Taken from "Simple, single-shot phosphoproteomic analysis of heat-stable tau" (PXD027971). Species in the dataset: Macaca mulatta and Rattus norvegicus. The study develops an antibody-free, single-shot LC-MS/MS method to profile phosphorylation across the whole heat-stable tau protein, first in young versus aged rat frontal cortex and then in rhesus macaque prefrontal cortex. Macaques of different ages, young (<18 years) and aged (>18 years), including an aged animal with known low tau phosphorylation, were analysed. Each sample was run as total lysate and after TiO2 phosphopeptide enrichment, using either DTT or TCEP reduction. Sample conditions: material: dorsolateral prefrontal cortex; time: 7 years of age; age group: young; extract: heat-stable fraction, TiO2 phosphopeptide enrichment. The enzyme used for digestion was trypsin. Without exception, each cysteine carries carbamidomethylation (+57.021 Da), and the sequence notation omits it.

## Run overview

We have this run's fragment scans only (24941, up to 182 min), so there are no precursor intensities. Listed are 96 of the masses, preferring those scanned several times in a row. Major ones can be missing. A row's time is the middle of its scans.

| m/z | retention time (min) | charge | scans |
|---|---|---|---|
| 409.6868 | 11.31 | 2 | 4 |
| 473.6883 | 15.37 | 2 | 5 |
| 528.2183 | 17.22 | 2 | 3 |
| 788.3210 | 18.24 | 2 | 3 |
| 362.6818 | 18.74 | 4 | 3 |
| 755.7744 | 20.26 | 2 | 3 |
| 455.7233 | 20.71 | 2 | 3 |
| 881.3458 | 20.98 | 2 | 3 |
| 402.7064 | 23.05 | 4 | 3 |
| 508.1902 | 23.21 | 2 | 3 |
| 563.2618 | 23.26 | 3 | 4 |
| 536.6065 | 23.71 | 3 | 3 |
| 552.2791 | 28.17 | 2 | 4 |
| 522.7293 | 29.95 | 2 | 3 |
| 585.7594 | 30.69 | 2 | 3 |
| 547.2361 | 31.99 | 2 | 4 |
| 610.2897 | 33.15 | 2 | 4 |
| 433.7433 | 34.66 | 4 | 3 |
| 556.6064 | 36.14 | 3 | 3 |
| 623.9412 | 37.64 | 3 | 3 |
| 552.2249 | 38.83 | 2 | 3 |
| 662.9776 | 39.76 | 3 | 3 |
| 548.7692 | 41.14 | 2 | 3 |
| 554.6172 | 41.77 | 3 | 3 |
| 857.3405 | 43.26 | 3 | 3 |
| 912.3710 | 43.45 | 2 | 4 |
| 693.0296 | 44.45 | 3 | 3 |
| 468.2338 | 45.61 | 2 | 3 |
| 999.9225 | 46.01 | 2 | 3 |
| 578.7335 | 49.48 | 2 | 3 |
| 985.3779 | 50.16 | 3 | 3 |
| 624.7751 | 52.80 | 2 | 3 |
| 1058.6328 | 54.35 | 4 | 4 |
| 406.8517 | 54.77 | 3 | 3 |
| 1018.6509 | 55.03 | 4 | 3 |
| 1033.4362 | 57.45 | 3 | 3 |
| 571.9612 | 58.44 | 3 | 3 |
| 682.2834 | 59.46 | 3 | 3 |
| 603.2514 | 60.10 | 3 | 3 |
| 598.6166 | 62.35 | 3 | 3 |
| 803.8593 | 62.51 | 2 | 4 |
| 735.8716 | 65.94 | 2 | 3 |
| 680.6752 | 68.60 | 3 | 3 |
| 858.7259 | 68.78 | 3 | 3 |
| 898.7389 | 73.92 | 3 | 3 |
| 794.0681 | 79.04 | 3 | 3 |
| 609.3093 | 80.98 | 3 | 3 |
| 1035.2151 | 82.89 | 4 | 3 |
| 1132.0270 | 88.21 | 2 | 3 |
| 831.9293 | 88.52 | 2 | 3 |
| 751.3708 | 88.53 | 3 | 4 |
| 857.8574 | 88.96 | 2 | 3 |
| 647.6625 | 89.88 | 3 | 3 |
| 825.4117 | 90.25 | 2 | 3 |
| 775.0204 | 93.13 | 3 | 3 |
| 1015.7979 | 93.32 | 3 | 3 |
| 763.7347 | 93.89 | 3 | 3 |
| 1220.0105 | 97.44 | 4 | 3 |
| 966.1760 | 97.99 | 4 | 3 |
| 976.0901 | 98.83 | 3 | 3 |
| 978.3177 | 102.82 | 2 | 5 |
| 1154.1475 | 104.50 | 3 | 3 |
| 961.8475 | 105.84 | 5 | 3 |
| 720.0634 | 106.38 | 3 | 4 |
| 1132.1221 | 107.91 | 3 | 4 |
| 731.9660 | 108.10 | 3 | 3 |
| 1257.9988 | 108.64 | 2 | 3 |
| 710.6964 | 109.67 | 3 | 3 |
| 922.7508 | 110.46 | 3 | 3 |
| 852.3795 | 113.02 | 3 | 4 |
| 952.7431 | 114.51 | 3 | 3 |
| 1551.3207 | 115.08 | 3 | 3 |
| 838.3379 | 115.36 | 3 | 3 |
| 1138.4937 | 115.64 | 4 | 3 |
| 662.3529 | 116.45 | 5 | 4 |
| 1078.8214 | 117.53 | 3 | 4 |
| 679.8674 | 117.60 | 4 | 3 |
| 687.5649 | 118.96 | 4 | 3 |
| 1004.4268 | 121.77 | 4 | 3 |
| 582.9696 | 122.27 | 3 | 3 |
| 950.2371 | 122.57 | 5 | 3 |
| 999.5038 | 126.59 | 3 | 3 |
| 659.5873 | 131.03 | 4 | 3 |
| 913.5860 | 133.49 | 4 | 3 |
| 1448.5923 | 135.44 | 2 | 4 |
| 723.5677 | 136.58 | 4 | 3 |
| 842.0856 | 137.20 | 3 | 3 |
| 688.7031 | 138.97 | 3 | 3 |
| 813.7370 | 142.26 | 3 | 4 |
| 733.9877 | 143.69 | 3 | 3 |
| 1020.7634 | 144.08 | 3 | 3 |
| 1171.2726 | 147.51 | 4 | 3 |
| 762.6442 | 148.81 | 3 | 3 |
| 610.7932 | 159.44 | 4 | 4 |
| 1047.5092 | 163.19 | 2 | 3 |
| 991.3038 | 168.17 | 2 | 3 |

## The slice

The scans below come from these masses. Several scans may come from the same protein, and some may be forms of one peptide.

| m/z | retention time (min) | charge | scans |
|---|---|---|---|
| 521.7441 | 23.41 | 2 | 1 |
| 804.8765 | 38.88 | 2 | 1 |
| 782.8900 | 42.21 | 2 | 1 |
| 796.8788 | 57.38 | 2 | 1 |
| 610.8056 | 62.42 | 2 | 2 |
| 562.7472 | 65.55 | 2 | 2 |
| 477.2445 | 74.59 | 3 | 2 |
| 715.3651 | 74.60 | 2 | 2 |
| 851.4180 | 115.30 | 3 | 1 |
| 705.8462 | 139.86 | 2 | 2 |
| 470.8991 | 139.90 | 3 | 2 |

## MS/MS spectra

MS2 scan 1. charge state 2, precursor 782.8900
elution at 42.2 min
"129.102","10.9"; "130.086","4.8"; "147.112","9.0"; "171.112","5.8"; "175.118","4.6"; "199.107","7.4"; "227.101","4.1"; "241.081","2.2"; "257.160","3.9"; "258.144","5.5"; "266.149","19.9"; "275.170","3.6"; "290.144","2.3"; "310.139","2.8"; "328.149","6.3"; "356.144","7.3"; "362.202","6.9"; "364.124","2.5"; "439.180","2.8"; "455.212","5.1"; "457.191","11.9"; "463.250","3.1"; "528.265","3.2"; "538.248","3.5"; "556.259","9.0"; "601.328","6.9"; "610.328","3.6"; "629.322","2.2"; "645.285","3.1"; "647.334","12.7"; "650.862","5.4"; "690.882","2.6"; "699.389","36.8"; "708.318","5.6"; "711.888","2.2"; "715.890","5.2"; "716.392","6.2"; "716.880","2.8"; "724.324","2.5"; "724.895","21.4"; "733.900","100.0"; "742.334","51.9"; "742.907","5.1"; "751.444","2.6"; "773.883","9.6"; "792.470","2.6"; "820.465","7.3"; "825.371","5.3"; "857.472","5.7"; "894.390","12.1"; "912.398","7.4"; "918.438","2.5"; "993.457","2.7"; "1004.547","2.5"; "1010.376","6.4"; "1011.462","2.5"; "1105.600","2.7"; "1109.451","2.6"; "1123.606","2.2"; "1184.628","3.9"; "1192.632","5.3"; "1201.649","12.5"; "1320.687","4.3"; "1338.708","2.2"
Leading candidate: S[Phospho]PVSTRPLPSTSQK, almost certain, 99%
Peaks accounted for:
"129.102","10.9" y1-18; "130.086","4.8" y1-17; "147.112","9.0" y1; "171.112","5.8" unassigned; "175.118","4.6" unassigned; "199.107","7.4" unassigned; "227.101","4.1" unassigned; "241.081","2.2" unassigned; "257.160","3.9" y2-18; "258.144","5.5" y2-17; "266.149","19.9" b3-98; "275.170","3.6" y2; "290.144","2.3" unassigned; "310.139","2.8" unassigned; "328.149","6.3" unassigned; "356.144","7.3" unassigned; "362.202","6.9" y3; "364.124","2.5" b3; "439.180","2.8" unassigned; "455.212","5.1" unassigned; "457.191","11.9" unassigned; "463.250","3.1" y4; "528.265","3.2" unassigned; "538.248","3.5" unassigned; "556.259","9.0" unassigned; "601.328","6.9" y11^2+; "610.328","3.6" b6-98; "629.322","2.2" y6-18; "645.285","3.1" unassigned; "647.334","12.7" y6; "650.862","5.4" y12^2+; "690.882","2.6" y13-17^2+; "699.389","36.8" y13^2+; "708.318","5.6" unassigned; "711.888","2.2" unassigned; "715.890","5.2" unassigned; "716.392","6.2" unassigned; "716.880","2.8" unassigned; "724.324","2.5" unassigned; "724.895","21.4" unassigned; "733.900","100.0" precursor-98^2+; "742.334","51.9" unassigned; "742.907","5.1" unassigned; "751.444","2.6" unassigned; "773.883","9.6" precursor-18^2+; "792.470","2.6" unassigned; "820.465","7.3" b8-98; "825.371","5.3" unassigned; "857.472","5.7" y8; "894.390","12.1" unassigned; "912.398","7.4" unassigned; "918.438","2.5" b8; "993.457","2.7" unassigned; "1004.547","2.5" b10-98; "1010.376","6.4" unassigned; "1011.462","2.5" unassigned; "1105.600","2.7" b11-98; "1109.451","2.6" unassigned; "1123.606","2.2" unassigned; "1184.628","3.9" y11-17; "1192.632","5.3" b12-98; "1201.649","12.5" y11; "1320.687","4.3" b13-98; "1338.708","2.2" unassigned

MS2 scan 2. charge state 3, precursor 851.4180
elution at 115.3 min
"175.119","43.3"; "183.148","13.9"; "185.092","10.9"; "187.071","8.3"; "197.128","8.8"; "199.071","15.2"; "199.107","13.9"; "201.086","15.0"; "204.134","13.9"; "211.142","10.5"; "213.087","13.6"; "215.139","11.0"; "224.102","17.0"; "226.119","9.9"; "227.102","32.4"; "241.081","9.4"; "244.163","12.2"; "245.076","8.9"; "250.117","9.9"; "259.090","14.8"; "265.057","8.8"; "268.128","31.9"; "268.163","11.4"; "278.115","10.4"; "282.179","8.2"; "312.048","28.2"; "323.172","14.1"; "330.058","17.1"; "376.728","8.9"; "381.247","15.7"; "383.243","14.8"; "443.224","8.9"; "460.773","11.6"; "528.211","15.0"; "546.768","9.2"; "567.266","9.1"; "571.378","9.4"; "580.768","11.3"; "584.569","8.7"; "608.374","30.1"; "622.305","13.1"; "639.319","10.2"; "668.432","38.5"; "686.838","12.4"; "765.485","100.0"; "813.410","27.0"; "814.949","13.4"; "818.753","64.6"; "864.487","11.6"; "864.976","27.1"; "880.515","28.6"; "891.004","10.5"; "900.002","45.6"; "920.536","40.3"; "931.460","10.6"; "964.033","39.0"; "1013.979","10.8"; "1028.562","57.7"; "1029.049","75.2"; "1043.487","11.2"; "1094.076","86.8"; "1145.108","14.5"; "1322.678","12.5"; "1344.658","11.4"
Leading candidate: S[Phospho]PTMEQAVQTASAHLPAPAPVGRR, more likely than not, 75%; or SPT[Phospho]MEQAVQTASAHLPAPAPVGRR, less likely, 15%
Fragments explained for the first candidate:
"175.119","43.3" y1; "183.148","13.9" unassigned; "185.092","10.9" unassigned; "187.071","8.3" unassigned; "197.128","8.8" unassigned; "199.071","15.2" unassigned; "199.107","13.9" unassigned; "201.086","15.0" unassigned; "204.134","13.9" unassigned; "211.142","10.5" unassigned; "213.087","13.6" unassigned; "215.139","11.0" unassigned; "224.102","17.0" unassigned; "226.119","9.9" unassigned; "227.102","32.4" unassigned; "241.081","9.4" unassigned; "244.163","12.2" unassigned; "245.076","8.9" unassigned; "250.117","9.9" unassigned; "259.090","14.8" unassigned; "265.057","8.8" b2; "268.128","31.9" b3-98; "268.163","11.4" int. APV; "278.115","10.4" unassigned; "282.179","8.2" int. LPA; "312.048","28.2" unassigned; "323.172","14.1" unassigned; "330.058","17.1" unassigned; "376.728","8.9" y7^2+; "381.247","15.7" unassigned; "383.243","14.8" unassigned; "443.224","8.9" unassigned; "460.773","11.6" y9^2+; "528.211","15.0" b5-98; "546.768","9.2" unassigned; "567.266","9.1" unassigned; "571.378","9.4" unassigned; "580.768","11.3" unassigned; "584.569","8.7" unassigned; "608.374","30.1" unassigned; "622.305","13.1" unassigned; "639.319","10.2" unassigned; "668.432","38.5" unassigned; "686.838","12.4" unassigned; "765.485","100.0" unassigned; "813.410","27.0" unassigned; "814.949","13.4" y16^2+; "818.753","64.6" precursor-98^3+; "864.487","11.6" y17^2+; "864.976","27.1" unassigned; "880.515","28.6" unassigned; "891.004","10.5" y18-18^2+; "900.002","45.6" y18^2+; "920.536","40.3" y9; "931.460","10.6" unassigned; "964.033","39.0" y19^2+; "1013.979","10.8" unassigned; "1028.562","57.7" y20^2+; "1029.049","75.2" unassigned; "1043.487","11.2" unassigned; "1094.076","86.8" y21^2+; "1145.108","14.5" unassigned; "1322.678","12.5" unassigned; "1344.658","11.4" unassigned

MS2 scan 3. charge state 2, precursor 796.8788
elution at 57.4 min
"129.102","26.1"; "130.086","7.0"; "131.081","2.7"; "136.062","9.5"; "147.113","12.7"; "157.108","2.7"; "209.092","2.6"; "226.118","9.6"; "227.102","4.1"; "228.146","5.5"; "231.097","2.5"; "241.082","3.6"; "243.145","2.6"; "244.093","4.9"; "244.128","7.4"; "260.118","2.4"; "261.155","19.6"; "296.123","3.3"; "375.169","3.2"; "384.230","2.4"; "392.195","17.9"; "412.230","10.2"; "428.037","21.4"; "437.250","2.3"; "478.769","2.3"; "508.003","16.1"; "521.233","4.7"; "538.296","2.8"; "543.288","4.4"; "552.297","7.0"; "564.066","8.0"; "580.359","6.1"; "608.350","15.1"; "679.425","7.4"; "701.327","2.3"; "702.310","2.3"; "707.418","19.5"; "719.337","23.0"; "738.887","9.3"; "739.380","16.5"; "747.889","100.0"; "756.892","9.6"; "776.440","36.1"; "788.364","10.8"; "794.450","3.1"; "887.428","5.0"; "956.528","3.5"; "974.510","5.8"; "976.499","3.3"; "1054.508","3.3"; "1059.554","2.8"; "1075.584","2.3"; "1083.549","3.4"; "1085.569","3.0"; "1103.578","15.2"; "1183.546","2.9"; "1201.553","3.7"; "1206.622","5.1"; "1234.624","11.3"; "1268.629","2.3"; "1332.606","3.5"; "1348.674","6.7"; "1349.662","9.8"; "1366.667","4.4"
Leading candidate: RAPSPVVS[Phospho]PTEMNK, almost certain, 99%
Peaks accounted for:
"129.102","26.1" y1-18; "130.086","7.0" y1-17; "131.081","2.7" unassigned; "136.062","9.5" unassigned; "147.113","12.7" y1; "157.108","2.7" unassigned; "209.092","2.6" unassigned; "226.118","9.6" unassigned; "227.102","4.1" unassigned; "228.146","5.5" b2; "231.097","2.5" int. TE; "241.082","3.6" unassigned; "243.145","2.6" y2-18; "244.093","4.9" unassigned; "244.128","7.4" y2-17; "260.118","2.4" unassigned; "261.155","19.6" y2; "296.123","3.3" unassigned; "375.169","3.2" y3-17; "384.230","2.4" unassigned; "392.195","17.9" y3; "412.230","10.2" b4; "428.037","21.4" unassigned; "437.250","2.3" b9-98^2+; "478.769","2.3" unassigned; "508.003","16.1" unassigned; "521.233","4.7" y4; "538.296","2.8" unassigned; "543.288","4.4" unassigned; "552.297","7.0" b11-98^2+; "564.066","8.0" unassigned; "580.359","6.1" a6; "608.350","15.1" b6; "679.425","7.4" a7; "701.327","2.3" y6-18; "702.310","2.3" y6-17; "707.418","19.5" b7; "719.337","23.0" y6; "738.887","9.3" unassigned; "739.380","16.5" unassigned; "747.889","100.0" precursor-98^2+; "756.892","9.6" unassigned; "776.440","36.1" b8-98; "788.364","10.8" precursor-17^2+; "794.450","3.1" unassigned; "887.428","5.0" y8-98; "956.528","3.5" unassigned; "974.510","5.8" unassigned; "976.499","3.3" unassigned; "1054.508","3.3" b10-18; "1059.554","2.8" unassigned; "1075.584","2.3" unassigned; "1083.549","3.4" y10-98; "1085.569","3.0" unassigned; "1103.578","15.2" b11-98; "1183.546","2.9" b11-18; "1201.553","3.7" b11; "1206.622","5.1" unassigned; "1234.624","11.3" b12-98; "1268.629","2.3" unassigned; "1332.606","3.5" b12; "1348.674","6.7" b13-98; "1349.662","9.8" unassigned; "1366.667","4.4" unassigned

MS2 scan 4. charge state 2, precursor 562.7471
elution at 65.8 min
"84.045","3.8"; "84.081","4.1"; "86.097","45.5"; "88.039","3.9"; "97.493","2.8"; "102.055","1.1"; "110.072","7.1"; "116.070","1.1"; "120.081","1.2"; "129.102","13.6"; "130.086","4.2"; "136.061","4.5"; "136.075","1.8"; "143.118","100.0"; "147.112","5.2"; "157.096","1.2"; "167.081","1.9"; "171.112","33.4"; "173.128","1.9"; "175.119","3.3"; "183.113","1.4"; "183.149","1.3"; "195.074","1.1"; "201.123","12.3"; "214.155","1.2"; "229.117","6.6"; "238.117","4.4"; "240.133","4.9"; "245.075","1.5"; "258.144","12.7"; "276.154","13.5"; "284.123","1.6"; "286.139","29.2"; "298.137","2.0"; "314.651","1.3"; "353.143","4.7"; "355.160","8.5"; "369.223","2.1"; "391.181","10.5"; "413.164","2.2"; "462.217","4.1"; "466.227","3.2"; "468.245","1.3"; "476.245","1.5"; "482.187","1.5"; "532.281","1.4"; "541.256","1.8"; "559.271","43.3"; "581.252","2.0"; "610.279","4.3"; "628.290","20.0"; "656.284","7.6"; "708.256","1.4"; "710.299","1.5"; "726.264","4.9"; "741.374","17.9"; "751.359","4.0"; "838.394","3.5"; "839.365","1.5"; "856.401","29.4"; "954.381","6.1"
Leading candidate: GIDEGPES[Phospho]LK, highly likely, 90%
Peaks accounted for:
"84.045","3.8" imm E-18; "84.081","4.1" imm K-17; "86.097","45.5" imm L/I; "88.039","3.9" imm D; "97.493","2.8" unassigned; "102.055","1.1" imm E; "110.072","7.1" unassigned; "116.070","1.1" unassigned; "120.081","1.2" unassigned; "129.102","13.6" y1-18; "130.086","4.2" y1-17; "136.061","4.5" unassigned; "136.075","1.8" unassigned; "143.118","100.0" a2; "147.112","5.2" y1; "157.096","1.2" unassigned; "167.081","1.9" unassigned; "171.112","33.4" b2; "173.128","1.9" unassigned; "175.119","3.3" unassigned; "183.113","1.4" unassigned; "183.149","1.3" unassigned; "195.074","1.1" unassigned; "201.123","12.3" int. ID-28; "214.155","1.2" unassigned; "229.117","6.6" int. ID; "238.117","4.4" unassigned; "240.133","4.9" unassigned; "245.075","1.5" int. DE; "258.144","12.7" a3; "276.154","13.5" unassigned; "284.123","1.6" int. EGP; "286.139","29.2" b3; "298.137","2.0" unassigned; "314.651","1.3" unassigned; "353.143","4.7" unassigned; "355.160","8.5" unassigned; "369.223","2.1" unassigned; "391.181","10.5" unassigned; "413.164","2.2" int. EGPE; "462.217","4.1" unassigned; "466.227","3.2" unassigned; "468.245","1.3" unassigned; "476.245","1.5" unassigned; "482.187","1.5" unassigned; "532.281","1.4" unassigned; "541.256","1.8" unassigned; "559.271","43.3" unassigned; "581.252","2.0" unassigned; "610.279","4.3" unassigned; "628.290","20.0" unassigned; "656.284","7.6" unassigned; "708.256","1.4" unassigned; "710.299","1.5" y6; "726.264","4.9" unassigned; "741.374","17.9" y7-98; "751.359","4.0" unassigned; "838.394","3.5" unassigned; "839.365","1.5" y7; "856.401","29.4" y8-98; "954.381","6.1" y8

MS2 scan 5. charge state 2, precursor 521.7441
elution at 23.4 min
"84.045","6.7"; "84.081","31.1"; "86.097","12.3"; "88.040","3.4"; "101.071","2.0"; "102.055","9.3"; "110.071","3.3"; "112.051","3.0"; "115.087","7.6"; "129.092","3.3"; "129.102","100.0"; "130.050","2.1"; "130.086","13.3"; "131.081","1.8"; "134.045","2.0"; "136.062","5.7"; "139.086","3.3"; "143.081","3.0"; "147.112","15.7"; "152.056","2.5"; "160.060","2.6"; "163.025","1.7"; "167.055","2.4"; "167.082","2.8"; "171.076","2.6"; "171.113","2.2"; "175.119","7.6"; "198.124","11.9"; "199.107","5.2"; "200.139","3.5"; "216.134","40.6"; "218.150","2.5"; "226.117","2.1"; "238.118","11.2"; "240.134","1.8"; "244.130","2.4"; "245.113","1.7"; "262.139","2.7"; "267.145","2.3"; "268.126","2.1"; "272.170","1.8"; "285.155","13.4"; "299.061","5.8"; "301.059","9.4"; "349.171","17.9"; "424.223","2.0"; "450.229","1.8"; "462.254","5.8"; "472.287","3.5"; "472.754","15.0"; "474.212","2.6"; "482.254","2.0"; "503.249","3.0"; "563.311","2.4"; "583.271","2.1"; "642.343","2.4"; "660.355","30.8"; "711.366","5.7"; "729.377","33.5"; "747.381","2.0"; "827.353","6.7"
Leading candidate: SKS[Phospho]PTISDK, almost certain, 99%
Peaks accounted for:
"84.045","6.7" unassigned; "84.081","31.1" imm K-17; "86.097","12.3" imm L/I; "88.040","3.4" imm D; "101.071","2.0" unassigned; "102.055","9.3" unassigned; "110.071","3.3" unassigned; "112.051","3.0" unassigned; "115.087","7.6" unassigned; "129.092","3.3" unassigned; "129.102","100.0" y1-18; "130.050","2.1" unassigned; "130.086","13.3" y1-17; "131.081","1.8" unassigned; "134.045","2.0" unassigned; "136.062","5.7" unassigned; "139.086","3.3" unassigned; "143.081","3.0" unassigned; "147.112","15.7" y1; "152.056","2.5" unassigned; "160.060","2.6" unassigned; "163.025","1.7" unassigned; "167.055","2.4" unassigned; "167.082","2.8" unassigned; "171.076","2.6" unassigned; "171.113","2.2" unassigned; "175.119","7.6" unassigned; "198.124","11.9" b2-18; "199.107","5.2" b2-17; "200.139","3.5" unassigned; "216.134","40.6" b2; "218.150","2.5" unassigned; "226.117","2.1" unassigned; "238.118","11.2" unassigned; "240.134","1.8" unassigned; "244.130","2.4" y2-18; "245.113","1.7" y2-17; "262.139","2.7" y2; "267.145","2.3" unassigned; "268.126","2.1" unassigned; "272.170","1.8" unassigned; "285.155","13.4" b3-98; "299.061","5.8" unassigned; "301.059","9.4" unassigned; "349.171","17.9" y3; "424.223","2.0" unassigned; "450.229","1.8" unassigned; "462.254","5.8" y4; "472.287","3.5" unassigned; "472.754","15.0" precursor-98^2+; "474.212","2.6" unassigned; "482.254","2.0" unassigned; "503.249","3.0" unassigned; "563.311","2.4" unassigned; "583.271","2.1" unassigned; "642.343","2.4" y6-18; "660.355","30.8" y6; "711.366","5.7" unassigned; "729.377","33.5" y7-98; "747.381","2.0" unassigned; "827.353","6.7" y7

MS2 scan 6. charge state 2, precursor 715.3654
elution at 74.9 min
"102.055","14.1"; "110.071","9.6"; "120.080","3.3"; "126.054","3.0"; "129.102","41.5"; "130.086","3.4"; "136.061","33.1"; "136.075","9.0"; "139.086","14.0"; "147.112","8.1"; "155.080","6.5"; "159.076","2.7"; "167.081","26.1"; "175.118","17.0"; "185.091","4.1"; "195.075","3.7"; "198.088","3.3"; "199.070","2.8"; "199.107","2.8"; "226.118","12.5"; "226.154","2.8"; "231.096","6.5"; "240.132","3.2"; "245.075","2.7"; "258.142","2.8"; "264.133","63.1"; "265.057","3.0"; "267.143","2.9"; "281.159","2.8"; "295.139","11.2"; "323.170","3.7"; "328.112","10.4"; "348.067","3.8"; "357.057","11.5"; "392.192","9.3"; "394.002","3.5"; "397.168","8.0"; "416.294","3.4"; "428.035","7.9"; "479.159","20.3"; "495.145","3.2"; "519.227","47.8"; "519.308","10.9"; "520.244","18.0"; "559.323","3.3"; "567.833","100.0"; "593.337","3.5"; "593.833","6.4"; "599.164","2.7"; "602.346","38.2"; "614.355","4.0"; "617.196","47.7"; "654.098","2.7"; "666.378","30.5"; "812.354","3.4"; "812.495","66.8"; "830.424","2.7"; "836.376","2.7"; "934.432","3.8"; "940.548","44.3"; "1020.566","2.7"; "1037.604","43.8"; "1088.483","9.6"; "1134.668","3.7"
Leading candidate: AGS[Phospho]PPQPLGELKR, almost certain, 99%
Peaks accounted for:
"102.055","14.1" imm E; "110.071","9.6" unassigned; "120.080","3.3" unassigned; "126.054","3.0" unassigned; "129.102","41.5" unassigned; "130.086","3.4" unassigned; "136.061","33.1" unassigned; "136.075","9.0" unassigned; "139.086","14.0" unassigned; "147.112","8.1" unassigned; "155.080","6.5" unassigned; "159.076","2.7" unassigned; "167.081","26.1" unassigned; "175.118","17.0" y1; "185.091","4.1" unassigned; "195.075","3.7" unassigned; "198.088","3.3" b3-98; "199.070","2.8" unassigned; "199.107","2.8" unassigned; "226.118","12.5" int. PQ; "226.154","2.8" unassigned; "231.096","6.5" unassigned; "240.132","3.2" unassigned; "245.075","2.7" unassigned; "258.142","2.8" unassigned; "264.133","63.1" unassigned; "265.057","3.0" int. S[Phospho]P; "267.143","2.9" unassigned; "281.159","2.8" unassigned; "295.139","11.2" b4-98; "323.170","3.7" int. PPQ; "328.112","10.4" unassigned; "348.067","3.8" unassigned; "357.057","11.5" unassigned; "392.192","9.3" b5-98; "394.002","3.5" unassigned; "397.168","8.0" unassigned; "416.294","3.4" y3; "428.035","7.9" unassigned; "479.159","20.3" unassigned; "495.145","3.2" unassigned; "519.227","47.8" unassigned; "519.308","10.9" y9^2+; "520.244","18.0" b6-98; "559.323","3.3" y10-17^2+; "567.833","100.0" y10^2+; "593.337","3.5" unassigned; "593.833","6.4" unassigned; "599.164","2.7" unassigned; "602.346","38.2" y11-98^2+; "614.355","4.0" unassigned; "617.196","47.7" unassigned; "654.098","2.7" unassigned; "666.378","30.5" precursor-98^2+; "812.354","3.4" unassigned; "812.495","66.8" y7; "830.424","2.7" unassigned; "836.376","2.7" unassigned; "934.432","3.8" unassigned; "940.548","44.3" y8; "1020.566","2.7" y9-17; "1037.604","43.8" y9; "1088.483","9.6" unassigned; "1134.668","3.7" y10

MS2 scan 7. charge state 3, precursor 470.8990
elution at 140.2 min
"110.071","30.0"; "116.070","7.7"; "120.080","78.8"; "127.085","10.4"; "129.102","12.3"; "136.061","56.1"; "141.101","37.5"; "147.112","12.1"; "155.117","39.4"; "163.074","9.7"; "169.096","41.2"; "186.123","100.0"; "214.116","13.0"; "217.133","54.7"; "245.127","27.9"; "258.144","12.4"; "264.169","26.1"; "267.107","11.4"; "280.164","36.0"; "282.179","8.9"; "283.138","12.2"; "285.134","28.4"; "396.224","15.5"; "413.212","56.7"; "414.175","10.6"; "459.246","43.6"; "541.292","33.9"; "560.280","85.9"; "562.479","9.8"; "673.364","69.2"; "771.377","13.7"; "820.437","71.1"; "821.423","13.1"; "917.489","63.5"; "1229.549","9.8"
Leading candidate: NVS[Phospho]LPFIFHEK, almost certain, 99%
Peaks accounted for:
"110.071","30.0" imm H; "116.070","7.7" unassigned; "120.080","78.8" imm F; "127.085","10.4" unassigned; "129.102","12.3" y1-18; "136.061","56.1" unassigned; "141.101","37.5" unassigned; "147.112","12.1" y1; "155.117","39.4" unassigned; "163.074","9.7" unassigned; "169.096","41.2" unassigned; "186.123","100.0" a2; "214.116","13.0" b2; "217.133","54.7" int. PF-28; "245.127","27.9" int. PF; "258.144","12.4" y2-18; "264.169","26.1" unassigned; "267.107","11.4" int. HE; "280.164","36.0" unassigned; "282.179","8.9" unassigned; "283.138","12.2" b3-98; "285.134","28.4" int. FH; "396.224","15.5" b4-98; "413.212","56.7" y3; "414.175","10.6" int. FHE; "459.246","43.6" y7^2+; "541.292","33.9" unassigned; "560.280","85.9" y4; "562.479","9.8" unassigned; "673.364","69.2" y5; "771.377","13.7" int. PFIFHE; "820.437","71.1" y6; "821.423","13.1" unassigned; "917.489","63.5" y7; "1229.549","9.8" unassigned

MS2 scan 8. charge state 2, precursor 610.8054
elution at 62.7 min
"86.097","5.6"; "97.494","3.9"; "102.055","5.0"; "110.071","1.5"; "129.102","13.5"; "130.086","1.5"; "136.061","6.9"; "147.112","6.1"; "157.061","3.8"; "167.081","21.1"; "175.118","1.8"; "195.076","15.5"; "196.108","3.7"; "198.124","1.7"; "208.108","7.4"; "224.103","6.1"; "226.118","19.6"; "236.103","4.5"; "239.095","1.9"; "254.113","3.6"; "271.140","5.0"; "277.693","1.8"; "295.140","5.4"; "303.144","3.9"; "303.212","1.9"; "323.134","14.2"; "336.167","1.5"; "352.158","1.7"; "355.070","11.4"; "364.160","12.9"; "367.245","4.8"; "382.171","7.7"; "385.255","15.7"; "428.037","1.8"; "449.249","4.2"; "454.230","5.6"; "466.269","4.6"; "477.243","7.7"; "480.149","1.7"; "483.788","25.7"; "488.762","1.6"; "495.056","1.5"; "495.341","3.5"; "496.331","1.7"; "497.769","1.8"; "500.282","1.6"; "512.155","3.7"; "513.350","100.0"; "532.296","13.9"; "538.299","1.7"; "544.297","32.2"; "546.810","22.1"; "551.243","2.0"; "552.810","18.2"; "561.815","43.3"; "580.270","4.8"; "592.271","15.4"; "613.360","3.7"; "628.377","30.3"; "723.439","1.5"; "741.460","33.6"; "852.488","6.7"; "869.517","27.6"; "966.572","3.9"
Leading candidate: SS[Phospho]PQLDPLRK, more likely than not, 65%; or S[Phospho]SPQLDPLRK, less likely, 35%
Fragments explained for the first candidate:
"86.097","5.6" imm L/I; "97.494","3.9" unassigned; "102.055","5.0" unassigned; "110.071","1.5" unassigned; "129.102","13.5" y1-18; "130.086","1.5" y1-17; "136.061","6.9" unassigned; "147.112","6.1" y1; "157.061","3.8" b2-98; "167.081","21.1" unassigned; "175.118","1.8" unassigned; "195.076","15.5" unassigned; "196.108","3.7" unassigned; "198.124","1.7" int. PQ-28; "208.108","7.4" unassigned; "224.103","6.1" unassigned; "226.118","19.6" int. PQ; "236.103","4.5" unassigned; "239.095","1.9" unassigned; "254.113","3.6" b3-98; "271.140","5.0" unassigned; "277.693","1.8" unassigned; "295.140","5.4" unassigned; "303.144","3.9" unassigned; "303.212","1.9" y2; "323.134","14.2" unassigned; "336.167","1.5" unassigned; "352.158","1.7" unassigned; "355.070","11.4" unassigned; "364.160","12.9" unassigned; "367.245","4.8" int. PLR; "382.171","7.7" b4-98; "385.255","15.7" unassigned; "428.037","1.8" unassigned; "449.249","4.2" unassigned; "454.230","5.6" int. PQLD; "466.269","4.6" unassigned; "477.243","7.7" unassigned; "480.149","1.7" b4; "483.788","25.7" y8^2+; "488.762","1.6" b9-98^2+; "495.056","1.5" unassigned; "495.341","3.5" y4-18; "496.331","1.7" unassigned; "497.769","1.8" unassigned; "500.282","1.6" unassigned; "512.155","3.7" unassigned; "513.350","100.0" y4; "532.296","13.9" unassigned; "538.299","1.7" unassigned; "544.297","32.2" unassigned; "546.810","22.1" unassigned; "551.243","2.0" unassigned; "552.810","18.2" unassigned; "561.815","43.3" precursor-98^2+; "580.270","4.8" unassigned; "592.271","15.4" unassigned; "613.360","3.7" unassigned; "628.377","30.3" y5; "723.439","1.5" unassigned; "741.460","33.6" y6; "852.488","6.7" y7-17; "869.517","27.6" y7; "966.572","3.9" y8

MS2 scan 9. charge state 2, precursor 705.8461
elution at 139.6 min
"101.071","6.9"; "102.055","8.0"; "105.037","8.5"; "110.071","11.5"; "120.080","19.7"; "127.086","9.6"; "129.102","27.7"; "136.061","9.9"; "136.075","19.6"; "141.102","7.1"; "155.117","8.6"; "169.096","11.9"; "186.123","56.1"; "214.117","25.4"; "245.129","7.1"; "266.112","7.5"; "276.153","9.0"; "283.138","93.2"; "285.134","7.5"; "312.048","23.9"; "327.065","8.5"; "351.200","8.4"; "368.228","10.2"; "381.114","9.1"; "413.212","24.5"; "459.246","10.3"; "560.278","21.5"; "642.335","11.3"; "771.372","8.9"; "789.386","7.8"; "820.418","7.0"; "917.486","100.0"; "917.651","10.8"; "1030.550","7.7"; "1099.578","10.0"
The same neutral mass as scan 7, in a different charge state. Shared peaks include that scan's b2, y3, y4, y7 and y7^2+.
Leading candidate: NVS[Phospho]LPFIFHEK, almost certain, 99%
Peaks accounted for:
"101.071","6.9" unassigned; "102.055","8.0" imm E; "105.037","8.5" unassigned; "110.071","11.5" imm H; "120.080","19.7" imm F; "127.086","9.6" unassigned; "129.102","27.7" y1-18; "136.061","9.9" unassigned; "136.075","19.6" unassigned; "141.102","7.1" unassigned; "155.117","8.6" unassigned; "169.096","11.9" unassigned; "186.123","56.1" a2; "214.117","25.4" b2; "245.129","7.1" unassigned; "266.112","7.5" unassigned; "276.153","9.0" y2; "283.138","93.2" b3-98; "285.134","7.5" int. FH; "312.048","23.9" unassigned; "327.065","8.5" unassigned; "351.200","8.4" unassigned; "368.228","10.2" unassigned; "381.114","9.1" b3; "413.212","24.5" y3; "459.246","10.3" y7^2+; "560.278","21.5" y4; "642.335","11.3" int. PFIFH; "771.372","8.9" int. PFIFHE; "789.386","7.8" unassigned; "820.418","7.0" unassigned; "917.486","100.0" y7; "917.651","10.8" unassigned; "1030.550","7.7" unassigned; "1099.578","10.0" y9-98

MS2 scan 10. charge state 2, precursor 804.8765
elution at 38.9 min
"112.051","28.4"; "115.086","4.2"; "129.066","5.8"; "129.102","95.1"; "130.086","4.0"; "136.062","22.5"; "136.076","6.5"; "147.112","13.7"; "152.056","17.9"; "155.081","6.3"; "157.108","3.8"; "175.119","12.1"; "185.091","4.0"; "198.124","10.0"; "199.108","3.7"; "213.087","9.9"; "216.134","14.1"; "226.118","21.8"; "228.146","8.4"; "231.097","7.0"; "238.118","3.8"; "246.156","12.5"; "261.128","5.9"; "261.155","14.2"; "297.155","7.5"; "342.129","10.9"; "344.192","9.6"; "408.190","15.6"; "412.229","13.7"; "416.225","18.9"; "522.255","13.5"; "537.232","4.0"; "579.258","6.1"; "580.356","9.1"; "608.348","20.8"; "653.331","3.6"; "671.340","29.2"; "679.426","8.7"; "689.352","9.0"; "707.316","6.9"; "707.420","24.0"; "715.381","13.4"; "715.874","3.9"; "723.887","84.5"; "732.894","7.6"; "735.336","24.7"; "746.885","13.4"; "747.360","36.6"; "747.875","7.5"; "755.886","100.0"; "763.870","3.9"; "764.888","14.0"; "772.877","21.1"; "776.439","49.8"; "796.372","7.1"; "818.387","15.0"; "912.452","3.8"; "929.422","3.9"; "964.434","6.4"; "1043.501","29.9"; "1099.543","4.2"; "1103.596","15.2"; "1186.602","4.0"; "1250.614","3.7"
Compared with scan 3, the neutral mass is about 16.00 Da heavier. Shared peaks include that scan's b2, b4, b6, b7, y1 and y2. Moved by the same mass: scan 3's y3 to 408.19, y4 to 537.23, y6 to 735.34.
Leading candidate: RAPSPVVS[Phospho]PTEM[Oxidation]NK, almost certain, 99%
Peaks accounted for:
"112.051","28.4" unassigned; "115.086","4.2" unassigned; "129.066","5.8" unassigned; "129.102","95.1" y1-18; "130.086","4.0" y1-17; "136.062","22.5" unassigned; "136.076","6.5" unassigned; "147.112","13.7" y1; "152.056","17.9" unassigned; "155.081","6.3" unassigned; "157.108","3.8" unassigned; "175.119","12.1" unassigned; "185.091","4.0" unassigned; "198.124","10.0" unassigned; "199.108","3.7" unassigned; "213.087","9.9" unassigned; "216.134","14.1" unassigned; "226.118","21.8" unassigned; "228.146","8.4" b2; "231.097","7.0" unassigned; "238.118","3.8" unassigned; "246.156","12.5" unassigned; "261.128","5.9" unassigned; "261.155","14.2" y2; "297.155","7.5" unassigned; "342.129","10.9" unassigned; "344.192","9.6" y3-64; "408.190","15.6" y3; "412.229","13.7" b4; "416.225","18.9" unassigned; "522.255","13.5" unassigned; "537.232","4.0" y4; "579.258","6.1" unassigned; "580.356","9.1" a6; "608.348","20.8" b6; "653.331","3.6" unassigned; "671.340","29.2" unassigned; "679.426","8.7" a7; "689.352","9.0" unassigned; "707.316","6.9" unassigned; "707.420","24.0" b7; "715.381","13.4" unassigned; "715.874","3.9" unassigned; "723.887","84.5" unassigned; "732.894","7.6" unassigned; "735.336","24.7" y6; "746.885","13.4" unassigned; "747.360","36.6" unassigned; "747.875","7.5" unassigned; "755.886","100.0" precursor-98^2+; "763.870","3.9" unassigned; "764.888","14.0" unassigned; "772.877","21.1" precursor-64^2+; "776.439","49.8" b8-98; "796.372","7.1" unassigned; "818.387","15.0" unassigned; "912.452","3.8" unassigned; "929.422","3.9" unassigned; "964.434","6.4" unassigned; "1043.501","29.9" unassigned; "1099.543","4.2" y10-98; "1103.596","15.2" unassigned; "1186.602","4.0" unassigned; "1250.614","3.7" b12-98

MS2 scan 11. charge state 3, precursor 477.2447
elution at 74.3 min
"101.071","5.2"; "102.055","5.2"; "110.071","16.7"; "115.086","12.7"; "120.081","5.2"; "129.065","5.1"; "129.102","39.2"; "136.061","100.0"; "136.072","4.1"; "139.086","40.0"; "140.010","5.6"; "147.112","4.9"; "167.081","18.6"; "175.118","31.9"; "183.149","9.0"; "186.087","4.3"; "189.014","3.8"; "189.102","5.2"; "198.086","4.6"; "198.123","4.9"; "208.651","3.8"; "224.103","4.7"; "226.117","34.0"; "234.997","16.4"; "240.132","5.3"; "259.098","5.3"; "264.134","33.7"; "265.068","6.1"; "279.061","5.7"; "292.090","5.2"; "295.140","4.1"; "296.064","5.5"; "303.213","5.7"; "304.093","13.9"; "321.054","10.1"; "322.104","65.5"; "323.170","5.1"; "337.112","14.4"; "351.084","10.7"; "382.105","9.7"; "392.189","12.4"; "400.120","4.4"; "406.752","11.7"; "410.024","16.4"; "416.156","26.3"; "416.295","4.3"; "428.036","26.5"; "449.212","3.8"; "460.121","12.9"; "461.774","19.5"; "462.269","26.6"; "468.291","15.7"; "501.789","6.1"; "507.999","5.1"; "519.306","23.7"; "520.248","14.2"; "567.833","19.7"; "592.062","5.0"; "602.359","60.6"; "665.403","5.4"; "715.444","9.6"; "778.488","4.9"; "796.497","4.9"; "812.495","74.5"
Same neutral mass as scan 6, in a different charge state. Shared peaks include scan 6's y1, y3, y7, y9^2+ and y10^2+.
Leading candidate: AGS[Phospho]PPQPLGELKR, almost certain, 99%
Peaks accounted for:
"101.071","5.2" a2; "102.055","5.2" imm E; "110.071","16.7" unassigned; "115.086","12.7" unassigned; "120.081","5.2" unassigned; "129.065","5.1" b2; "129.102","39.2" unassigned; "136.061","100.0" unassigned; "136.072","4.1" unassigned; "139.086","40.0" unassigned; "140.010","5.6" unassigned; "147.112","4.9" unassigned; "167.081","18.6" unassigned; "175.118","31.9" y1; "183.149","9.0" unassigned; "186.087","4.3" unassigned; "189.014","3.8" unassigned; "189.102","5.2" unassigned; "198.086","4.6" b3-98; "198.123","4.9" unassigned; "208.651","3.8" y3^2+; "224.103","4.7" unassigned; "226.117","34.0" unassigned; "234.997","16.4" unassigned; "240.132","5.3" unassigned; "259.098","5.3" unassigned; "264.134","33.7" unassigned; "265.068","6.1" unassigned; "279.061","5.7" unassigned; "292.090","5.2" unassigned; "295.140","4.1" b4-98; "296.064","5.5" b3; "303.213","5.7" y2; "304.093","13.9" unassigned; "321.054","10.1" unassigned; "322.104","65.5" unassigned; "323.170","5.1" int. PPQ; "337.112","14.4" unassigned; "351.084","10.7" unassigned; "382.105","9.7" unassigned; "392.189","12.4" b5-98; "400.120","4.4" unassigned; "406.752","11.7" y7^2+; "410.024","16.4" unassigned; "416.156","26.3" unassigned; "416.295","4.3" y3; "428.036","26.5" unassigned; "449.212","3.8" unassigned; "460.121","12.9" unassigned; "461.774","19.5" y8-18^2+; "462.269","26.6" y8-17^2+; "468.291","15.7" unassigned; "501.789","6.1" unassigned; "507.999","5.1" unassigned; "519.306","23.7" y9^2+; "520.248","14.2" b6-98; "567.833","19.7" y10^2+; "592.062","5.0" unassigned; "602.359","60.6" y5; "665.403","5.4" unassigned; "715.444","9.6" y6; "778.488","4.9" unassigned; "796.497","4.9" unassigned; "812.495","74.5" y7

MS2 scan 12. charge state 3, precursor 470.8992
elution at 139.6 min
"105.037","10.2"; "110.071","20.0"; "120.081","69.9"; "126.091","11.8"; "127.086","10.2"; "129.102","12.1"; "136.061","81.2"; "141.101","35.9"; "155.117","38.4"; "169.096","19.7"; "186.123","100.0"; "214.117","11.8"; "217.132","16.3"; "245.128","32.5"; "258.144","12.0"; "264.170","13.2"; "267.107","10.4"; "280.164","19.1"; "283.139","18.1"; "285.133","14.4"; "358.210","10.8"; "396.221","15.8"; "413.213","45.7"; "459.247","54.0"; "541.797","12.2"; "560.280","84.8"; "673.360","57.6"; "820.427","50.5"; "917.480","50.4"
Same precursor as scan 7. The peaks in common include scan 7's b2, y3, y4, y5, y6, y7 and y7^2+.
Leading candidate: NVS[Phospho]LPFIFHEK, almost certain, 99%
Peaks accounted for:
"105.037","10.2" unassigned; "110.071","20.0" imm H; "120.081","69.9" imm F; "126.091","11.8" unassigned; "127.086","10.2" unassigned; "129.102","12.1" y1-18; "136.061","81.2" unassigned; "141.101","35.9" unassigned; "155.117","38.4" unassigned; "169.096","19.7" unassigned; "186.123","100.0" a2; "214.117","11.8" b2; "217.132","16.3" int. PF-28; "245.128","32.5" int. PF; "258.144","12.0" y2-18; "264.170","13.2" unassigned; "267.107","10.4" int. HE; "280.164","19.1" unassigned; "283.139","18.1" b3-98; "285.133","14.4" int. FH; "358.210","10.8" int. LPF; "396.221","15.8" b4-98; "413.213","45.7" y3; "459.247","54.0" y7^2+; "541.797","12.2" unassigned; "560.280","84.8" y4; "673.360","57.6" y5; "820.427","50.5" y6; "917.480","50.4" y7

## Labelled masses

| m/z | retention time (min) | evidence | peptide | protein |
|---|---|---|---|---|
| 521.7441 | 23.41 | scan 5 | SKS[Phospho]PTISDK | ZNF609 |
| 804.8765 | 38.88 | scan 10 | RAPSPVVS[Phospho]PTEM[Oxidation]NK | SH3 and multiple ankyrin repeat domains 2 (G7NBN5) |
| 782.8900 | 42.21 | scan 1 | S[Phospho]PVSTRPLPSTSQK | LSM14A |
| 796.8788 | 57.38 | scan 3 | RAPSPVVS[Phospho]PTEMNK | SH3 and multiple ankyrin repeat domains 2 (G7NBN5) |
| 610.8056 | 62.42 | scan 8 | SS[Phospho]PQLDPLRK (site uncertain) | LSM14A |
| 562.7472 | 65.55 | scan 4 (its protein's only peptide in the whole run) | GIDEGPES[Phospho]LK | Gpd1l3 (rests on one peptide) |
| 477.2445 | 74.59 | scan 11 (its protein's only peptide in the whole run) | AGS[Phospho]PPQPLGELKR | MISP3 (rests on one peptide) |
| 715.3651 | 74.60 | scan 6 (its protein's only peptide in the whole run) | AGS[Phospho]PPQPLGELKR | MISP3 (rests on one peptide) |
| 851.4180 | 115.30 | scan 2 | S[Phospho]PTMEQAVQTASAHLPAPAPVGRR (site uncertain) | LSM14A |
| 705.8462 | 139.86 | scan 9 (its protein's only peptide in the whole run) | NVS[Phospho]LPFIFHEK | SLC7A2 (rests on one peptide) |
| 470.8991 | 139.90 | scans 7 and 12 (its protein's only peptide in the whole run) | NVS[Phospho]LPFIFHEK | SLC7A2 (rests on one peptide) |

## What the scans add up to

- Scans 1, 2 and 8: 3 peptides of LSM14A mRNA processing body assembly factor (LSM14A, A0A1D5R7S2). These scans cover residues 182-229 of its 487 residues.